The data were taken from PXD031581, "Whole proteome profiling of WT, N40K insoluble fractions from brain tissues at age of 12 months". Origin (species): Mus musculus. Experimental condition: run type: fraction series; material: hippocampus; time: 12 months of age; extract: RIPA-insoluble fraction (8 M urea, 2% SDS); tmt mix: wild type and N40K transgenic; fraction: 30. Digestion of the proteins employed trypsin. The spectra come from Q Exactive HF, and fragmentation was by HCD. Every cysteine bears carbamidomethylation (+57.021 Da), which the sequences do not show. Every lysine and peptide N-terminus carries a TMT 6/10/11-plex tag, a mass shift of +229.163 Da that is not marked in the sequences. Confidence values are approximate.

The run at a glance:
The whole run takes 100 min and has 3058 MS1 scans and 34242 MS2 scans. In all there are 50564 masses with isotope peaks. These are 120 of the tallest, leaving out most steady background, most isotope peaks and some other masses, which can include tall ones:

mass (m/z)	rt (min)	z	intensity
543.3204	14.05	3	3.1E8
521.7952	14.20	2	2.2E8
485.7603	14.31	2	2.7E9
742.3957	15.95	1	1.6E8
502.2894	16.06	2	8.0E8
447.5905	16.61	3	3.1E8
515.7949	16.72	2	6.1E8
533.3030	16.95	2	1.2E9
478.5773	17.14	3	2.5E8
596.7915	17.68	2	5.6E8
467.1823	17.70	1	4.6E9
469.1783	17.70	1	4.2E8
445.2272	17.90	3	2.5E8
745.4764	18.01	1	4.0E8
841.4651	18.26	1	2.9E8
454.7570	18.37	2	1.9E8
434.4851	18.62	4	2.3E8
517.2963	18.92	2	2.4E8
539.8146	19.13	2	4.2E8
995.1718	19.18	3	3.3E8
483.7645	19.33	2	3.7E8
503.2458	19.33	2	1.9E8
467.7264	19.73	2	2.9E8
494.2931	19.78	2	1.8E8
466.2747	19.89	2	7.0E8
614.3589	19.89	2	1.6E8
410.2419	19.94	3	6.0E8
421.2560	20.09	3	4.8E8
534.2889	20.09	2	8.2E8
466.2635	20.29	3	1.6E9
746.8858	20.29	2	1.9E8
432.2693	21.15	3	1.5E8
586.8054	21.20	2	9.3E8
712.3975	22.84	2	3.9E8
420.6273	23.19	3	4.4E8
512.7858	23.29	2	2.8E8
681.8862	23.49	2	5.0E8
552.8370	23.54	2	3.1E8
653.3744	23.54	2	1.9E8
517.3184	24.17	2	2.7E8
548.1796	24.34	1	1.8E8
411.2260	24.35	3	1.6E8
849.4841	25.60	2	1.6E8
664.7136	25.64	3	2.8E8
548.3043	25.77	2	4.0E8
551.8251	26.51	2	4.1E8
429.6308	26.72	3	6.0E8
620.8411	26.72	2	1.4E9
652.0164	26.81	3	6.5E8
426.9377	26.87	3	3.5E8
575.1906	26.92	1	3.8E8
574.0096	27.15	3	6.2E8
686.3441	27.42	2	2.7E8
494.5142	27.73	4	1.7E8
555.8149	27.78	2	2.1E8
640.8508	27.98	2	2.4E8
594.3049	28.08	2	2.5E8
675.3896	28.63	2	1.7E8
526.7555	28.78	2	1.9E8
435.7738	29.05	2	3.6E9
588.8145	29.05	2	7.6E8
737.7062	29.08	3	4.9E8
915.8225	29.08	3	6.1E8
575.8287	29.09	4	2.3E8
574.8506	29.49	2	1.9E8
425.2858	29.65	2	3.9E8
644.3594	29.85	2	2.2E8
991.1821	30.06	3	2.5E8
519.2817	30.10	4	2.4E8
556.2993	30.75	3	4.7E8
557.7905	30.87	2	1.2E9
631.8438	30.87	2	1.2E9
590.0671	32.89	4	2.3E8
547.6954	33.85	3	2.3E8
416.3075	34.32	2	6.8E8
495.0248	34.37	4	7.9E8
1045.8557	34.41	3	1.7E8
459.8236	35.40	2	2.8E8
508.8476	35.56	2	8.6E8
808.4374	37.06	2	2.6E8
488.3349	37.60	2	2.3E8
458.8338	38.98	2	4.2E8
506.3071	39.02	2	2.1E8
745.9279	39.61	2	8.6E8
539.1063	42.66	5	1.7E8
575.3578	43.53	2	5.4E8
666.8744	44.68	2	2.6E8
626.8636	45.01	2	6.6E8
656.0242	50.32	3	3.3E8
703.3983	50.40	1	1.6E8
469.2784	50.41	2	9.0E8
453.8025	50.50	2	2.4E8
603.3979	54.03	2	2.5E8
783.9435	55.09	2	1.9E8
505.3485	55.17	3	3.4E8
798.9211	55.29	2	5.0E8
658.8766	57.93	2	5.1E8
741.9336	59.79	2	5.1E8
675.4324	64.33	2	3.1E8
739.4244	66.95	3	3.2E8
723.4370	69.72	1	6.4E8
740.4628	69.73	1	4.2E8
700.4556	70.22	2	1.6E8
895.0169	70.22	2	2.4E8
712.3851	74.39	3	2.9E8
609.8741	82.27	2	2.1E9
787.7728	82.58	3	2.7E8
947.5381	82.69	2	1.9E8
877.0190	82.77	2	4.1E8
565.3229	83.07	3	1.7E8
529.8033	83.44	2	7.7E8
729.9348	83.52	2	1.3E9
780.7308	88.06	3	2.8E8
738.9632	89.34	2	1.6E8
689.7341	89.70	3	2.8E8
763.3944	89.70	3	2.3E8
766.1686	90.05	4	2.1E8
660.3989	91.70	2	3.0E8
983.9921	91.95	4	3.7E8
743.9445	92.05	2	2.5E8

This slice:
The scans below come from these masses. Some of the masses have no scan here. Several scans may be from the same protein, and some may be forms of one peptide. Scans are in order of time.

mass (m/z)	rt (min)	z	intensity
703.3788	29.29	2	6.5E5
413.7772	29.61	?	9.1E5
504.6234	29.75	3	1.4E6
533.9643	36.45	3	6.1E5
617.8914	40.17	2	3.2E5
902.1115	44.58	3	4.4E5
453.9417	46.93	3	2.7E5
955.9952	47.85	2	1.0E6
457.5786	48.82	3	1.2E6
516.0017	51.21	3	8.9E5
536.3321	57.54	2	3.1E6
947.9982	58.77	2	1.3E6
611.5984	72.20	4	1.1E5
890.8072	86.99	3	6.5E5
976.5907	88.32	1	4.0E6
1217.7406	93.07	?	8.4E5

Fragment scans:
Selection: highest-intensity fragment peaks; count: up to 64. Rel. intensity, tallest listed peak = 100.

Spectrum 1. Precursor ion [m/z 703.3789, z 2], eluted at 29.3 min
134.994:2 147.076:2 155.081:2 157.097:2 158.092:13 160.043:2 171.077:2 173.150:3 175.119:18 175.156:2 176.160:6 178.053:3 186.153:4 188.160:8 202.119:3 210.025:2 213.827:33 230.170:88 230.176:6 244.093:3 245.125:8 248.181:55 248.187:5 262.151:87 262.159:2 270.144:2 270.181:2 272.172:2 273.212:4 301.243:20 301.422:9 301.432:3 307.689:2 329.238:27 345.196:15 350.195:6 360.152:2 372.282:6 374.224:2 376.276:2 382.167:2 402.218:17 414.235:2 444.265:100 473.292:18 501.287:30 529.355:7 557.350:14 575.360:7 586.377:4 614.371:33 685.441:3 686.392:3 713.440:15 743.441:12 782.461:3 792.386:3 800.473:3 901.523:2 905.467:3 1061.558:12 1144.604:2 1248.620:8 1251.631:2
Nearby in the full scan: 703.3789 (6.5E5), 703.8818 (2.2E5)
Ranking: {"DGVLVSTQDSR": "99%"}
From: Roundabout homolog 1 (Robo1, O89026)
Marked peaks:
  158.092 y1-NH3
  175.119 y1
  230.170 whole tag
  245.125 y2-NH3
  262.151 y2
  270.181 internal GVL
  345.196 b1
  360.152 y3-NH3
  374.224 a2
  402.218 b2
  473.292 a3
  501.287 b3
  586.377 a4
  614.371 b4
  685.441 a5
  713.440 b5
  782.461 b6-H2O
  792.386 y7
  800.473 b6
  901.523 b7
  905.467 y8
  1061.558 y10
  1144.604 b9

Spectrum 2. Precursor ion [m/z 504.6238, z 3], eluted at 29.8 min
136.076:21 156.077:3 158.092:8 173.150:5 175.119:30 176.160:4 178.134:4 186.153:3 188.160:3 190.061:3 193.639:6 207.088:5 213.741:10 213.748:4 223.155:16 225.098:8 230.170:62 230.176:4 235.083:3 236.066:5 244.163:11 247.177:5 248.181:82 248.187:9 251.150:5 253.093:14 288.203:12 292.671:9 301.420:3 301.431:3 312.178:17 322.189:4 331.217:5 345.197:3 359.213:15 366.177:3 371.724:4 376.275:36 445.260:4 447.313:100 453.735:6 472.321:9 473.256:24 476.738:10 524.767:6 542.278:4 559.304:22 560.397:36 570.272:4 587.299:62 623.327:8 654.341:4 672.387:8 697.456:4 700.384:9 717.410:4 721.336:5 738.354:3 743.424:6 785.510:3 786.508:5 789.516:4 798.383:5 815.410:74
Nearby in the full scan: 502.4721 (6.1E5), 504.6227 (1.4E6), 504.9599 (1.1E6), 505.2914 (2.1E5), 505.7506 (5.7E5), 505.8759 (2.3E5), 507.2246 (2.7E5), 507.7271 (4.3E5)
Ranking: {"ENNIDHIAK": "99%"}
From: Acyl-CoA-binding domain-containing protein 6 (Acbd6, Q9D061)
Marked peaks:
  223.155 internal HI-CO
  225.098 internal DH-CO
  230.170 whole tag
  251.150 internal HI
  253.093 internal DH
  322.189 internal HIA
  331.217 a1
  359.213 b1
  366.177 internal IDH
  376.275 y1
  445.260 a2
  447.313 y2
  473.256 b2
  476.738 b6++
  524.767 b7-NH3++
  559.304 a3
  560.397 y3
  570.272 b3-NH3
  587.299 b3
  672.387 a4
  697.456 y4
  700.384 b4
  798.383 b5-NH3
  815.410 b5

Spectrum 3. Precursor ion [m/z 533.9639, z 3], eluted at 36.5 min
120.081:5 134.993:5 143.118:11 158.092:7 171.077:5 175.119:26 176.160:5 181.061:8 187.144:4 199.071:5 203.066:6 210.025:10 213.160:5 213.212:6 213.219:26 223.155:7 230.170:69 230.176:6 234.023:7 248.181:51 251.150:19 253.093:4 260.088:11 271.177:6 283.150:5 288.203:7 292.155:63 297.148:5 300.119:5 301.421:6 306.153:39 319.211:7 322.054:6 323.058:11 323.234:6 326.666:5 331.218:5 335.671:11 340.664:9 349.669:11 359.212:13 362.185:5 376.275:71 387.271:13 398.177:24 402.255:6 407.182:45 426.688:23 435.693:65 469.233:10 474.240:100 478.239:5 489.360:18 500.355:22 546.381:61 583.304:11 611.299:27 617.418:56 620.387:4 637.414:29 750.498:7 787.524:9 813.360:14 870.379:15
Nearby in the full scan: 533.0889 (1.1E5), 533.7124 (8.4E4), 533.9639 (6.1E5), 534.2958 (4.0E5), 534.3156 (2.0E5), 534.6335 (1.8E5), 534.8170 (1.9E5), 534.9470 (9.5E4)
Ranking: {"EDHSDGLAGLK": "99%"}
From: Microtubule-associated serine/threonine-protein kinase 2 (Mast2, Q60592)
Marked peaks:
  203.066 internal SD
  230.170 whole tag
  253.093 internal DH
  260.088 internal SDG
  297.148 b3-H2O++
  306.153 b3++
  331.218 a1
  340.664 b4-H2O++
  349.669 b4++
  359.212 b1
  376.275 y1
  398.177 b5-H2O++
  407.182 b5++
  426.688 b6-H2O++
  435.693 b6++
  474.240 b2
  489.360 y2
  546.381 y3
  583.304 a3
  611.299 b3
  617.418 y4
  787.524 y6
  813.360 b5
  870.379 b6

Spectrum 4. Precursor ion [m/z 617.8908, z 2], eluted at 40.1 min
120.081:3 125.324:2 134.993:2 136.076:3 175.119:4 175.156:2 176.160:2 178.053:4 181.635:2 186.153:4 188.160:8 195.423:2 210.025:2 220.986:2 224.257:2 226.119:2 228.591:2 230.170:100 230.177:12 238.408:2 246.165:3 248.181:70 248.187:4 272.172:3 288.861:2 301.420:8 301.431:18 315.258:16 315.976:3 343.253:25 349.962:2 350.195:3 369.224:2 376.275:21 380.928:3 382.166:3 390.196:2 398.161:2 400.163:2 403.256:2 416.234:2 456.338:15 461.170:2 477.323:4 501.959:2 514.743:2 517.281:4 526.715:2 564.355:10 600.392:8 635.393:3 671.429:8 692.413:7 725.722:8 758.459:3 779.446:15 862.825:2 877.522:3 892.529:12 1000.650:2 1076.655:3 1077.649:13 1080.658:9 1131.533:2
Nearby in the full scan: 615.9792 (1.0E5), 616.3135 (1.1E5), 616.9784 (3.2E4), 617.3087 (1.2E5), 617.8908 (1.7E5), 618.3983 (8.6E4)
Ranking: {"LLSGASTK": "99%"}
From: E3 ubiquitin-protein ligase SH3RF1 (Sh3rf1, Q69ZI1)
Marked peaks:
  230.170 whole tag
  315.258 a1
  343.253 b1
  376.275 y1
  456.338 b2
  477.323 y2
  564.355 y3
  600.392 b4
  635.393 y4
  671.429 b5
  692.413 y5
  758.459 b6
  779.446 y6
  892.529 y7

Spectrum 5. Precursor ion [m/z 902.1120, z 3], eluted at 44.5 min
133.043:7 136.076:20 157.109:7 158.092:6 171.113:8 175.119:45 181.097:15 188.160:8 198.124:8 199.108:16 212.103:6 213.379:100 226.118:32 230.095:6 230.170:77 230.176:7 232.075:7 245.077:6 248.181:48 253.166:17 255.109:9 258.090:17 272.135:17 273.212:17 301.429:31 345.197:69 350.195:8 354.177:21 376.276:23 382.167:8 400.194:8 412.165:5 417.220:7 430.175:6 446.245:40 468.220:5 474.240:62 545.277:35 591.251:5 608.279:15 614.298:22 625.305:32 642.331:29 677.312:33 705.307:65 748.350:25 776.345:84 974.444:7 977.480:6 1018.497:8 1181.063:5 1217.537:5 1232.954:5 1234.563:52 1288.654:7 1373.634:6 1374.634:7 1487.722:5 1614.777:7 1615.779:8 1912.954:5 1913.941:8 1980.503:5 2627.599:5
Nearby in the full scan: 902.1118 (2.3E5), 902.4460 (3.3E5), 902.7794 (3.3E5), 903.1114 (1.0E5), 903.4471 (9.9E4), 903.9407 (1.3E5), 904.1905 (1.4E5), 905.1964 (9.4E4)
Ranking: {"DEACAPTVGALRPCATYPQQNR": "99%"}
From: OTU domain-containing protein 7A (Otud7a, Q8R554)
Marked peaks:
  133.043 imm C(cam)
  136.076 imm Y
  157.109 y1-H2O
  158.092 y1-NH3
  171.113 internal PT-CO
  175.119 y1
  181.097 internal PT-H2O
  198.124 internal PQ-CO
  199.108 internal PT
  226.118 internal PQ
  230.095 internal PC-CO
  230.170 whole tag
  232.075 internal AC
  258.090 internal PC
  272.135 y2-NH3
  345.197 b1
  354.177 internal PQQ
  400.194 y3-NH3
  417.220 y3
  430.175 internal CAPT
  446.245 a2
  468.220 internal PQQN
  474.240 b2
  545.277 b3
  625.305 y5-NH3
  642.331 y5
  677.312 a4
  705.307 b4
  748.350 a5
  776.345 b5
  974.444 b7
  977.480 y8
  1217.537 y10-NH3
  1234.563 y10
  1373.634 y11-NH3
  1374.634 y11-NH3 13C
  1614.777 y14-NH3
  1615.779 y14-NH3 13C

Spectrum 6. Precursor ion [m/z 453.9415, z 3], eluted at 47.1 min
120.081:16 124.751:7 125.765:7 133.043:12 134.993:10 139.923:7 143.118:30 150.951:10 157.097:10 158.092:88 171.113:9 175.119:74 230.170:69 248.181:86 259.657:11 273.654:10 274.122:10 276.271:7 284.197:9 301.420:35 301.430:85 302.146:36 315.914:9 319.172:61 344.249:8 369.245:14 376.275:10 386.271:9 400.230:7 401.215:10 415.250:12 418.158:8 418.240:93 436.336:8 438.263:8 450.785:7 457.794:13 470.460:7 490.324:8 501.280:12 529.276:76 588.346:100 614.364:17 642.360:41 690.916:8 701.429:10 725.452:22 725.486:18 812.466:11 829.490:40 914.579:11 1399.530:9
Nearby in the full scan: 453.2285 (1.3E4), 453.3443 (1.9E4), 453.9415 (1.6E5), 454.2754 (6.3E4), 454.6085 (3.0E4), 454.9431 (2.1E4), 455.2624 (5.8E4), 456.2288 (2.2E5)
Ranking: {"RCLLGIVGSR": "99%"}
From: E3 ubiquitin-protein ligase SH3RF1 (Sh3rf1, Q69ZI1)
Marked peaks:
  133.043 imm C(cam)
  143.118 internal LG-CO
  157.097 internal VG
  158.092 y1-NH3
  171.113 internal LG
  175.119 y1
  230.170 whole tag
  273.654 b2++
  274.122 internal CL
  284.197 internal LLG
  302.146 y3-NH3
  319.172 y3
  386.271 b1
  400.230 y4-H2O
  401.215 y4-NH3
  415.250 b5++
  418.240 y4
  529.276 b2-NH3
  588.346 y6
  642.360 b3-NH3
  701.429 y7
  812.466 b5-NH3
  829.490 b5

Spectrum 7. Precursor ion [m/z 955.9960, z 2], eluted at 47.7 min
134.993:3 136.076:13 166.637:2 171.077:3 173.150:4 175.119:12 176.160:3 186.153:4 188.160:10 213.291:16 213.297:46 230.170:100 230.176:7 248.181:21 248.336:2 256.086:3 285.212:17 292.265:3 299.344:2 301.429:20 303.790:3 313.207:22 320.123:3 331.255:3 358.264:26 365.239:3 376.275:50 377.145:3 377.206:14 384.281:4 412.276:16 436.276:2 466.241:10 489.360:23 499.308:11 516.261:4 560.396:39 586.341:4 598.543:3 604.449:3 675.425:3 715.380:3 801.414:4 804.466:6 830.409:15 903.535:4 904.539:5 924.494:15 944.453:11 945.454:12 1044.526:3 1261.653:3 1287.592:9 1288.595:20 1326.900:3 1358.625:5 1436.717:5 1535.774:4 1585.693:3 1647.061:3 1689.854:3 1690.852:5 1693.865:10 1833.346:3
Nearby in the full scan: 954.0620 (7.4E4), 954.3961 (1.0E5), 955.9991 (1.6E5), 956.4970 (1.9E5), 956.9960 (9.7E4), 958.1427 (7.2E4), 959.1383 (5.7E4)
Ranking: {"M[Oxidation]VSSEDNVEDALK": "99%"}
From: Double zinc ribbon and ankyrin repeat-containing protein 1 (Dzank1, Q8C008)
Marked peaks:
  230.170 whole tag
  358.264 y1-H2O
  376.275 y1
  377.206 b1
  412.276 b2-CH4SO
  489.360 y2
  499.308 b3-CH4SO
  560.396 y3
  586.341 b4-CH4SO
  675.425 y4
  715.380 b5-CH4SO
  804.466 y5
  830.409 b6-CH4SO
  903.535 y6
  944.453 b7-CH4SO
  945.454 b7-CH4SO 13C
  1261.653 y9
  1287.592 b10-CH4SO
  1358.625 b11-CH4SO

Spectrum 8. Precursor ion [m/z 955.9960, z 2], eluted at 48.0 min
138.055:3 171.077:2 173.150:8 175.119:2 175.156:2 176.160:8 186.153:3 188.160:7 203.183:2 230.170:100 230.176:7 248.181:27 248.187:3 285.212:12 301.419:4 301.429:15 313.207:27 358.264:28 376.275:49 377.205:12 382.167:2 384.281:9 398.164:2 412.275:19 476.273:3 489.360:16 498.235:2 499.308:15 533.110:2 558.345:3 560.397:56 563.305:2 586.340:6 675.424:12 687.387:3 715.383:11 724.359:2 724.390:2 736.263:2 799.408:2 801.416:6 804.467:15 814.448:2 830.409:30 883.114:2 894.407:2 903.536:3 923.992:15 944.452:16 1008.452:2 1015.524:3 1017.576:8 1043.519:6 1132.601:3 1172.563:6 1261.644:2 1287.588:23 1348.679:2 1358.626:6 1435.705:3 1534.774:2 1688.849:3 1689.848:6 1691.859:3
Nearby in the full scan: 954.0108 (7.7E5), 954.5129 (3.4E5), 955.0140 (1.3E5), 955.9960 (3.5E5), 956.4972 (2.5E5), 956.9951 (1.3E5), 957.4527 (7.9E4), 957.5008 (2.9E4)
The same precursor as scan 7 and at about the same time. The peaks in common include scan 7's b1, y1, y2, y3, y4, y5, y6 and y9.
Ranking: {"M[Oxidation]VSSEDNVEDALK": "99%"}
From: Double zinc ribbon and ankyrin repeat-containing protein 1 (Dzank1, Q8C008)
Marked peaks:
  230.170 whole tag
  358.264 y1-H2O
  376.275 y1
  377.205 b1
  412.275 b2-CH4SO
  476.273 b2
  489.360 y2
  499.308 b3-CH4SO
  560.397 y3
  563.305 b3
  586.340 b4-CH4SO
  675.424 y4
  715.383 b5-CH4SO
  804.467 y5
  830.409 b6-CH4SO
  894.407 b6
  903.536 y6
  923.992 precursor-CH4SO++
  944.452 b7-CH4SO
  1008.452 b7
  1017.576 y7
  1043.519 b8-CH4SO
  1132.601 y8
  1172.563 b9-CH4SO
  1261.644 y9
  1287.588 b10-CH4SO
  1348.679 y10
  1358.626 b11-CH4SO
  1435.705 y11
  1534.774 y12

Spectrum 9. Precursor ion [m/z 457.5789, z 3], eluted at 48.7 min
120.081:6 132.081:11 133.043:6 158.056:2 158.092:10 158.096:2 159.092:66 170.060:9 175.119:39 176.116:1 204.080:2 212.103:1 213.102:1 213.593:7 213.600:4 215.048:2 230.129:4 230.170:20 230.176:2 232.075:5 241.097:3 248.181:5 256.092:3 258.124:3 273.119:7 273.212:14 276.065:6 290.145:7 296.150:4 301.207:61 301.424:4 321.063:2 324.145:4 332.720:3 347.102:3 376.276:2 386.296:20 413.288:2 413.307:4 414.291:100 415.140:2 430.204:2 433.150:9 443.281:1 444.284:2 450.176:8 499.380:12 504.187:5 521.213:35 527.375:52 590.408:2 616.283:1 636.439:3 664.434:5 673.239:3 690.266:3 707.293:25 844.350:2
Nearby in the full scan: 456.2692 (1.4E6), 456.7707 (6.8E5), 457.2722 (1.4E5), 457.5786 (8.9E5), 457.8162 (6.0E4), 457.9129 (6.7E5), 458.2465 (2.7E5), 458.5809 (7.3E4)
Ranking: {"ALLHWACDR": "99%"}
From: Acyl-CoA-binding domain-containing protein 6 (Acbd6, Q9D061)
Marked peaks:
  133.043 imm C(cam)
  158.092 y1-NH3
  159.092 imm W
  175.119 y1
  204.080 internal AC-CO
  230.129 internal WA-CO
  230.170 whole tag
  232.075 internal AC
  258.124 internal WA
  273.119 y2-NH3
  273.212 a1
  276.065 internal CD
  290.145 y2
  296.150 internal HW-CO
  301.207 b1
  324.145 internal HW
  332.720 b4++
  347.102 internal ACD
  386.296 a2
  414.291 b2
  433.150 y3-NH3
  450.176 y3
  499.380 a3
  504.187 y4-NH3
  521.213 y4
  527.375 b3
  636.439 a4
  664.434 b4
  690.266 y5-NH3
  707.293 y5
  844.350 y6

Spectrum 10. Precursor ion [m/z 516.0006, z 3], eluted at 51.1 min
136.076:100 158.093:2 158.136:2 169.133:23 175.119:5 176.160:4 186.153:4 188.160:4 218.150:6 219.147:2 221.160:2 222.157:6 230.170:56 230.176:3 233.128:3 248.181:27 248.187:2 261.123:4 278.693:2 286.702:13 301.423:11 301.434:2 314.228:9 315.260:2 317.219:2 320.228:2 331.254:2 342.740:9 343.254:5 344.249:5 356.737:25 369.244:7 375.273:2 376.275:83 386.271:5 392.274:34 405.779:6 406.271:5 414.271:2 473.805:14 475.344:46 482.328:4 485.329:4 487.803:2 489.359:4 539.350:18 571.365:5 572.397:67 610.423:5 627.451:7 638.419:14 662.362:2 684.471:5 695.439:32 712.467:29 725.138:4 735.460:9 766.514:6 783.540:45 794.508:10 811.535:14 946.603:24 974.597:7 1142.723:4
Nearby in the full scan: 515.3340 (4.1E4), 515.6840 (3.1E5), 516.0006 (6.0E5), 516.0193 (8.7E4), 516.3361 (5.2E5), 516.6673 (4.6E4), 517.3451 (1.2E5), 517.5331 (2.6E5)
Ranking: {"RLGVGVYPVK": "99%"}
From: Membrane-associated phosphatidylinositol transfer protein 3 (Pitpnm3, Q3UHE1)
Marked peaks:
  136.076 imm Y
  230.170 whole tag
  233.128 internal YP-CO
  261.123 internal YP
  278.693 b3++
  286.702 y3++
  356.737 b5++
  376.275 y1
  386.271 b1
  406.271 b6++
  475.344 y2
  482.328 b2-NH3
  487.803 b7++
  539.350 b3-NH3
  572.397 y3
  638.419 b4-NH3
  684.471 a5
  695.439 b5-NH3
  712.467 b5
  735.460 y4
  783.540 a6
  794.508 b6-NH3
  811.535 b6
  946.603 a7
  974.597 b7

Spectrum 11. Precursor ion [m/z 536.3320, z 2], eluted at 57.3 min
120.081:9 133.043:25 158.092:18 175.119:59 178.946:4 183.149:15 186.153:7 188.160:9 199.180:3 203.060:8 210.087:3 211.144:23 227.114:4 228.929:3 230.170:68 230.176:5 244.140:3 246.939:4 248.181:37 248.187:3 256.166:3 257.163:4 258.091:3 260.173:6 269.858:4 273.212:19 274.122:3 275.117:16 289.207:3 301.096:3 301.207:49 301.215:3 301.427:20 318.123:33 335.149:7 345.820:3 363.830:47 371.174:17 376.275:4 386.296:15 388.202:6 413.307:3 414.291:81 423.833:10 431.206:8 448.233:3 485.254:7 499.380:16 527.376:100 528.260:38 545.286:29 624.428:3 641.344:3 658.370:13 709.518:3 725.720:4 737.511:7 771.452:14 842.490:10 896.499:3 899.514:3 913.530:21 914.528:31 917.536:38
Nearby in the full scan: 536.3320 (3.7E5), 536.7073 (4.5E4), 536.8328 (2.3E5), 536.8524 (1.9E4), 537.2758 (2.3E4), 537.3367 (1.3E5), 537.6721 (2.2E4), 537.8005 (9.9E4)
Ranking: {"ALLPLCR": "99%"}
From: Dual specificity protein phosphatase 15 (Dusp15, Q8R4V2)
Marked peaks:
  133.043 imm C(cam)
  158.092 y1-NH3
  175.119 y1
  183.149 internal LP-CO
  211.144 internal LP
  230.170 whole tag
  273.212 a1
  274.122 internal LC
  301.207 b1
  318.123 y2-NH3
  335.149 y2
  371.174 internal PLC
  386.296 a2
  414.291 b2
  431.206 y3-NH3
  448.233 y3
  499.380 a3
  527.376 b3
  528.260 y4-NH3
  545.286 y4
  624.428 b4
  641.344 y5-NH3
  658.370 y5
  709.518 a5
  737.511 b5
  771.452 y6

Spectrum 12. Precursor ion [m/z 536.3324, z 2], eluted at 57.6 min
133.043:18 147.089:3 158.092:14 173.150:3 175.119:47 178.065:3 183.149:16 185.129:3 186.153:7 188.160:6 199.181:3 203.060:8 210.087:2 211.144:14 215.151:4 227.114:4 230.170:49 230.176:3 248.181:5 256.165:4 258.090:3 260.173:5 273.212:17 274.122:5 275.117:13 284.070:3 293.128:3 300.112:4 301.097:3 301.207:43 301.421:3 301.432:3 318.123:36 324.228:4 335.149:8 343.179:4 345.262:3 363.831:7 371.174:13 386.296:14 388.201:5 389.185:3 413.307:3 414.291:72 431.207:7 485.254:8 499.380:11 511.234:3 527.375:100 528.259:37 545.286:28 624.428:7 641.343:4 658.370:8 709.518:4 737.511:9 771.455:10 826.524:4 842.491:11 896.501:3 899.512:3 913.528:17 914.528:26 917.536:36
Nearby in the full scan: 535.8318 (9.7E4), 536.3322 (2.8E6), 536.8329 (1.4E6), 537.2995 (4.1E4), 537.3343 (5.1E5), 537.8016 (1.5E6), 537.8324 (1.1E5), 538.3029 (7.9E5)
The same precursor as scan 11 and at about the same time. The peaks in common include that scan's b3, b4, b5, y1, y2, y4, y5 and y6.
Ranking: {"ALLPLCR": "99%"}
From: Dual specificity protein phosphatase 15 (Dusp15, Q8R4V2)
Marked peaks:
  133.043 imm C(cam)
  158.092 y1-NH3
  175.119 y1
  183.149 internal LP-CO
  211.144 internal LP
  230.170 whole tag
  273.212 a1
  274.122 internal LC
  301.207 b1
  318.123 y2-NH3
  324.228 internal LLP
  335.149 y2
  371.174 internal PLC
  386.296 a2
  414.291 b2
  431.207 y3-NH3
  499.380 a3
  527.375 b3
  528.259 y4-NH3
  545.286 y4
  624.428 b4
  641.343 y5-NH3
  658.370 y5
  709.518 a5
  737.511 b5
  771.455 y6

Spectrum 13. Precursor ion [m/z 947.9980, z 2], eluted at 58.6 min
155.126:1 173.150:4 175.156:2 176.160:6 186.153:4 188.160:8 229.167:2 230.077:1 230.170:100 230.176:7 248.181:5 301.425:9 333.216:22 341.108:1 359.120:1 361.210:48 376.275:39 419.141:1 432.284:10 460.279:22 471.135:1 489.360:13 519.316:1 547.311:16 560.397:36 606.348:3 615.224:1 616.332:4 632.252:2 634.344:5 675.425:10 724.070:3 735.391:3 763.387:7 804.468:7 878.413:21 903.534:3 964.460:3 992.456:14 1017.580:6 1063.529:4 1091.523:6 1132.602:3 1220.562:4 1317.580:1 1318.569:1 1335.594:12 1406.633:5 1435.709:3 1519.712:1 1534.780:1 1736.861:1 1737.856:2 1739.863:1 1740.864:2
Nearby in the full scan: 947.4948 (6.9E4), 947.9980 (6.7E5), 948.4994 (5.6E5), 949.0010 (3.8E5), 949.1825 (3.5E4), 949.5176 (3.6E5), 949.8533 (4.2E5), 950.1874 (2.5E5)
Compared with scan 7, this peptide measures about 16.00 Da lighter. Recurring here: scan 7's y1, y2, y3, y4, y5 and y6. Shifted by that mass: that scan's b1 to 361.210.
Ranking: {"MVSSEDNVEDALK": "99%"}
From: Double zinc ribbon and ankyrin repeat-containing protein 1 (Dzank1, Q8C008)
Marked peaks:
  230.077 internal DN
  230.170 whole tag
  333.216 a1
  341.108 internal EDN-H2O
  359.120 internal EDN
  361.210 b1
  376.275 y1
  419.141 internal SSED
  432.284 a2
  460.279 b2
  489.360 y2
  519.316 a3
  547.311 b3
  560.397 y3
  606.348 a4
  616.332 b4-H2O
  634.344 b4
  675.425 y4
  735.391 a5
  763.387 b5
  804.468 y5
  878.413 b6
  903.534 y6
  964.460 a7
  992.456 b7
  1017.580 y7
  1063.529 a8
  1091.523 b8
  1132.602 y8
  1220.562 b9
  1317.580 b10-H2O
  1318.569 b10-NH3
  1335.594 b10
  1406.633 b11
  1435.709 y11
  1519.712 b12
  1534.780 y12

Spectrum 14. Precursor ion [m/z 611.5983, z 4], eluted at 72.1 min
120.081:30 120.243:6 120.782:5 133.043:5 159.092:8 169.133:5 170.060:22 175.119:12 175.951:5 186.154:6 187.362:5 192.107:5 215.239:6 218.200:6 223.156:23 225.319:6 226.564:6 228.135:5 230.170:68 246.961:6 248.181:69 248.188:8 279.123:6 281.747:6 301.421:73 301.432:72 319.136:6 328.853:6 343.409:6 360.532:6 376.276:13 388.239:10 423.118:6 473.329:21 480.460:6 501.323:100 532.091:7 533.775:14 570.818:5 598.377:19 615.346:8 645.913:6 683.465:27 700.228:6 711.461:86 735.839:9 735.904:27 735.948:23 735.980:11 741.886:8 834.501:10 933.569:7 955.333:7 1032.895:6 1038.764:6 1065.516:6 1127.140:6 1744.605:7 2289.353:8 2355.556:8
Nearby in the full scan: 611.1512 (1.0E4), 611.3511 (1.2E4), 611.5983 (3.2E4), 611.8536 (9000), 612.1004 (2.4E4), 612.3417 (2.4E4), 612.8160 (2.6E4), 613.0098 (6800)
Ranking: {"TGLPIHINGCFAVTSNRK": "90%"}
From: Sacsin (Sacs, Q9JLC8)
Marked peaks:
  120.081 imm F
  133.043 imm C(cam)
  230.170 whole tag
  376.276 y1
  388.239 b2
  473.329 a3
  501.323 b3
  598.377 b4
  683.465 a5
  711.461 b5
  741.886 y11++
  834.501 y5
  933.569 y6

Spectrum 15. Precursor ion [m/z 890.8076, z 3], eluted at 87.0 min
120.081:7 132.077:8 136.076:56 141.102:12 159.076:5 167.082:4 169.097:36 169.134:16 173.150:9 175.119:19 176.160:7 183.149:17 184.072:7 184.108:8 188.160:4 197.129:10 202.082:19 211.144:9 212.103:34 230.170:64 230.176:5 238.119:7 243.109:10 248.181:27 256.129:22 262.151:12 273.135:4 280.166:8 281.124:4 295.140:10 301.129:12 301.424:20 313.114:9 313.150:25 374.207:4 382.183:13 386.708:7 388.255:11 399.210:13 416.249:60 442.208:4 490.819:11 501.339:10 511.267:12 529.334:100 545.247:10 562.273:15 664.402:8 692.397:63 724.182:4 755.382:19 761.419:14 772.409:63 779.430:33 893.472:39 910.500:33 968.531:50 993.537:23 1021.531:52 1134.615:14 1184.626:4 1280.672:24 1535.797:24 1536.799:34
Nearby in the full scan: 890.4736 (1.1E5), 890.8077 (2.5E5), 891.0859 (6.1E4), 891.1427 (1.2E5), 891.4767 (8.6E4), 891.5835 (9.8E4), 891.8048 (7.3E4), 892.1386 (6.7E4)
Ranking: {"WLYSNQIPASPNTPVPIYHSR isolated at M+1": "99%"}
From: Sacsin (Sacs, Q9JLC8)
Marked peaks:
  136.076 imm Y
  141.102 internal PA-CO
  159.076 internal AS
  169.097 internal PA
  169.134 internal PV-CO
  175.119 y1
  183.149 internal IP-CO
  184.072 internal SN-H2O
  184.108 internal PN-CO
  197.129 internal PV
  202.082 internal SN
  211.144 internal IP
  212.103 internal PN
  230.170 whole tag
  238.119 internal PAS-H2O
  243.109 internal NQ
  256.129 internal PAS
  262.151 y2
  273.135 internal YH-CO
  295.140 internal PNT-H2O
  301.129 internal YH
  313.150 internal PNT
  374.207 internal PIY
  382.183 y3-NH3
  386.708 y6++
  388.255 a1
  399.210 y3
  416.249 b1
  501.339 a2
  511.267 internal PIYH
  529.334 b2
  545.247 y4-NH3
  562.273 y4
  664.402 a3
  692.397 b3
  755.382 y6-NH3
  761.419 b4-H2O
  772.409 y6
  779.430 b4
  893.472 b5
  968.531 y8
  993.537 a6
  1021.531 b6
  1134.615 b7
  1280.672 y11
  1535.797 y14
  1536.799 y14 13C

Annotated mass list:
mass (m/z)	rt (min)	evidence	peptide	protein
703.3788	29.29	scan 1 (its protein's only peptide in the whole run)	DGVLVSTQDSR	Robo1 (rests on one peptide)
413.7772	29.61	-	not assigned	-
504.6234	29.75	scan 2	ENNIDHIAK	Acbd6
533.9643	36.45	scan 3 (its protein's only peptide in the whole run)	EDHSDGLAGLK	Mast2 (rests on one peptide)
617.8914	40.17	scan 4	LLSGASTK	Sh3rf1
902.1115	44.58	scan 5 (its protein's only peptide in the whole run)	DEACAPTVGALRPCATYPQQNR	Otud7a (rests on one peptide)
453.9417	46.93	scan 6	RCLLGIVGSR	Sh3rf1
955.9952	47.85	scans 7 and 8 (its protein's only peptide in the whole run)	M[Oxidation]VSSEDNVEDALK	Dzank1 (rests on one peptide)
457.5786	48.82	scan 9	ALLHWACDR	Acbd6
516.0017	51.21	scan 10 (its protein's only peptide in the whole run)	RLGVGVYPVK	Pitpnm3 (rests on one peptide)
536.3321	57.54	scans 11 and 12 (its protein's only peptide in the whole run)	ALLPLCR	Dusp15 (rests on one peptide)
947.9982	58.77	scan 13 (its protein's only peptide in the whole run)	MVSSEDNVEDALK	Dzank1 (rests on one peptide)
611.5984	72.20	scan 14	TGLPIHINGCFAVTSNRK	Sacs
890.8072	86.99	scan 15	WLYSNQIPASPNTPVPIYHSR isolated at M+1	Sacs
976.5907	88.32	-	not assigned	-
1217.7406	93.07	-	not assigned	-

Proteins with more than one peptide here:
- Scans 2 and 9: 2 peptides of Acyl-CoA-binding domain-containing protein 6 (Acbd6, Q9D061). These scans cover residues 168-176 and 194-202 of its 282 residues.
- Scans 4 and 6: 2 peptides of E3 ubiquitin-protein ligase SH3RF1 (Sh3rf1, Q69ZI1). These scans cover residues 35-44 and 728-735 of its 892 residues.
- Scans 14 and 15: 2 peptides of Sacsin (Sacs, Q9JLC8). These scans cover residues 1367-1387 and 1882-1899 of its 4582 residues.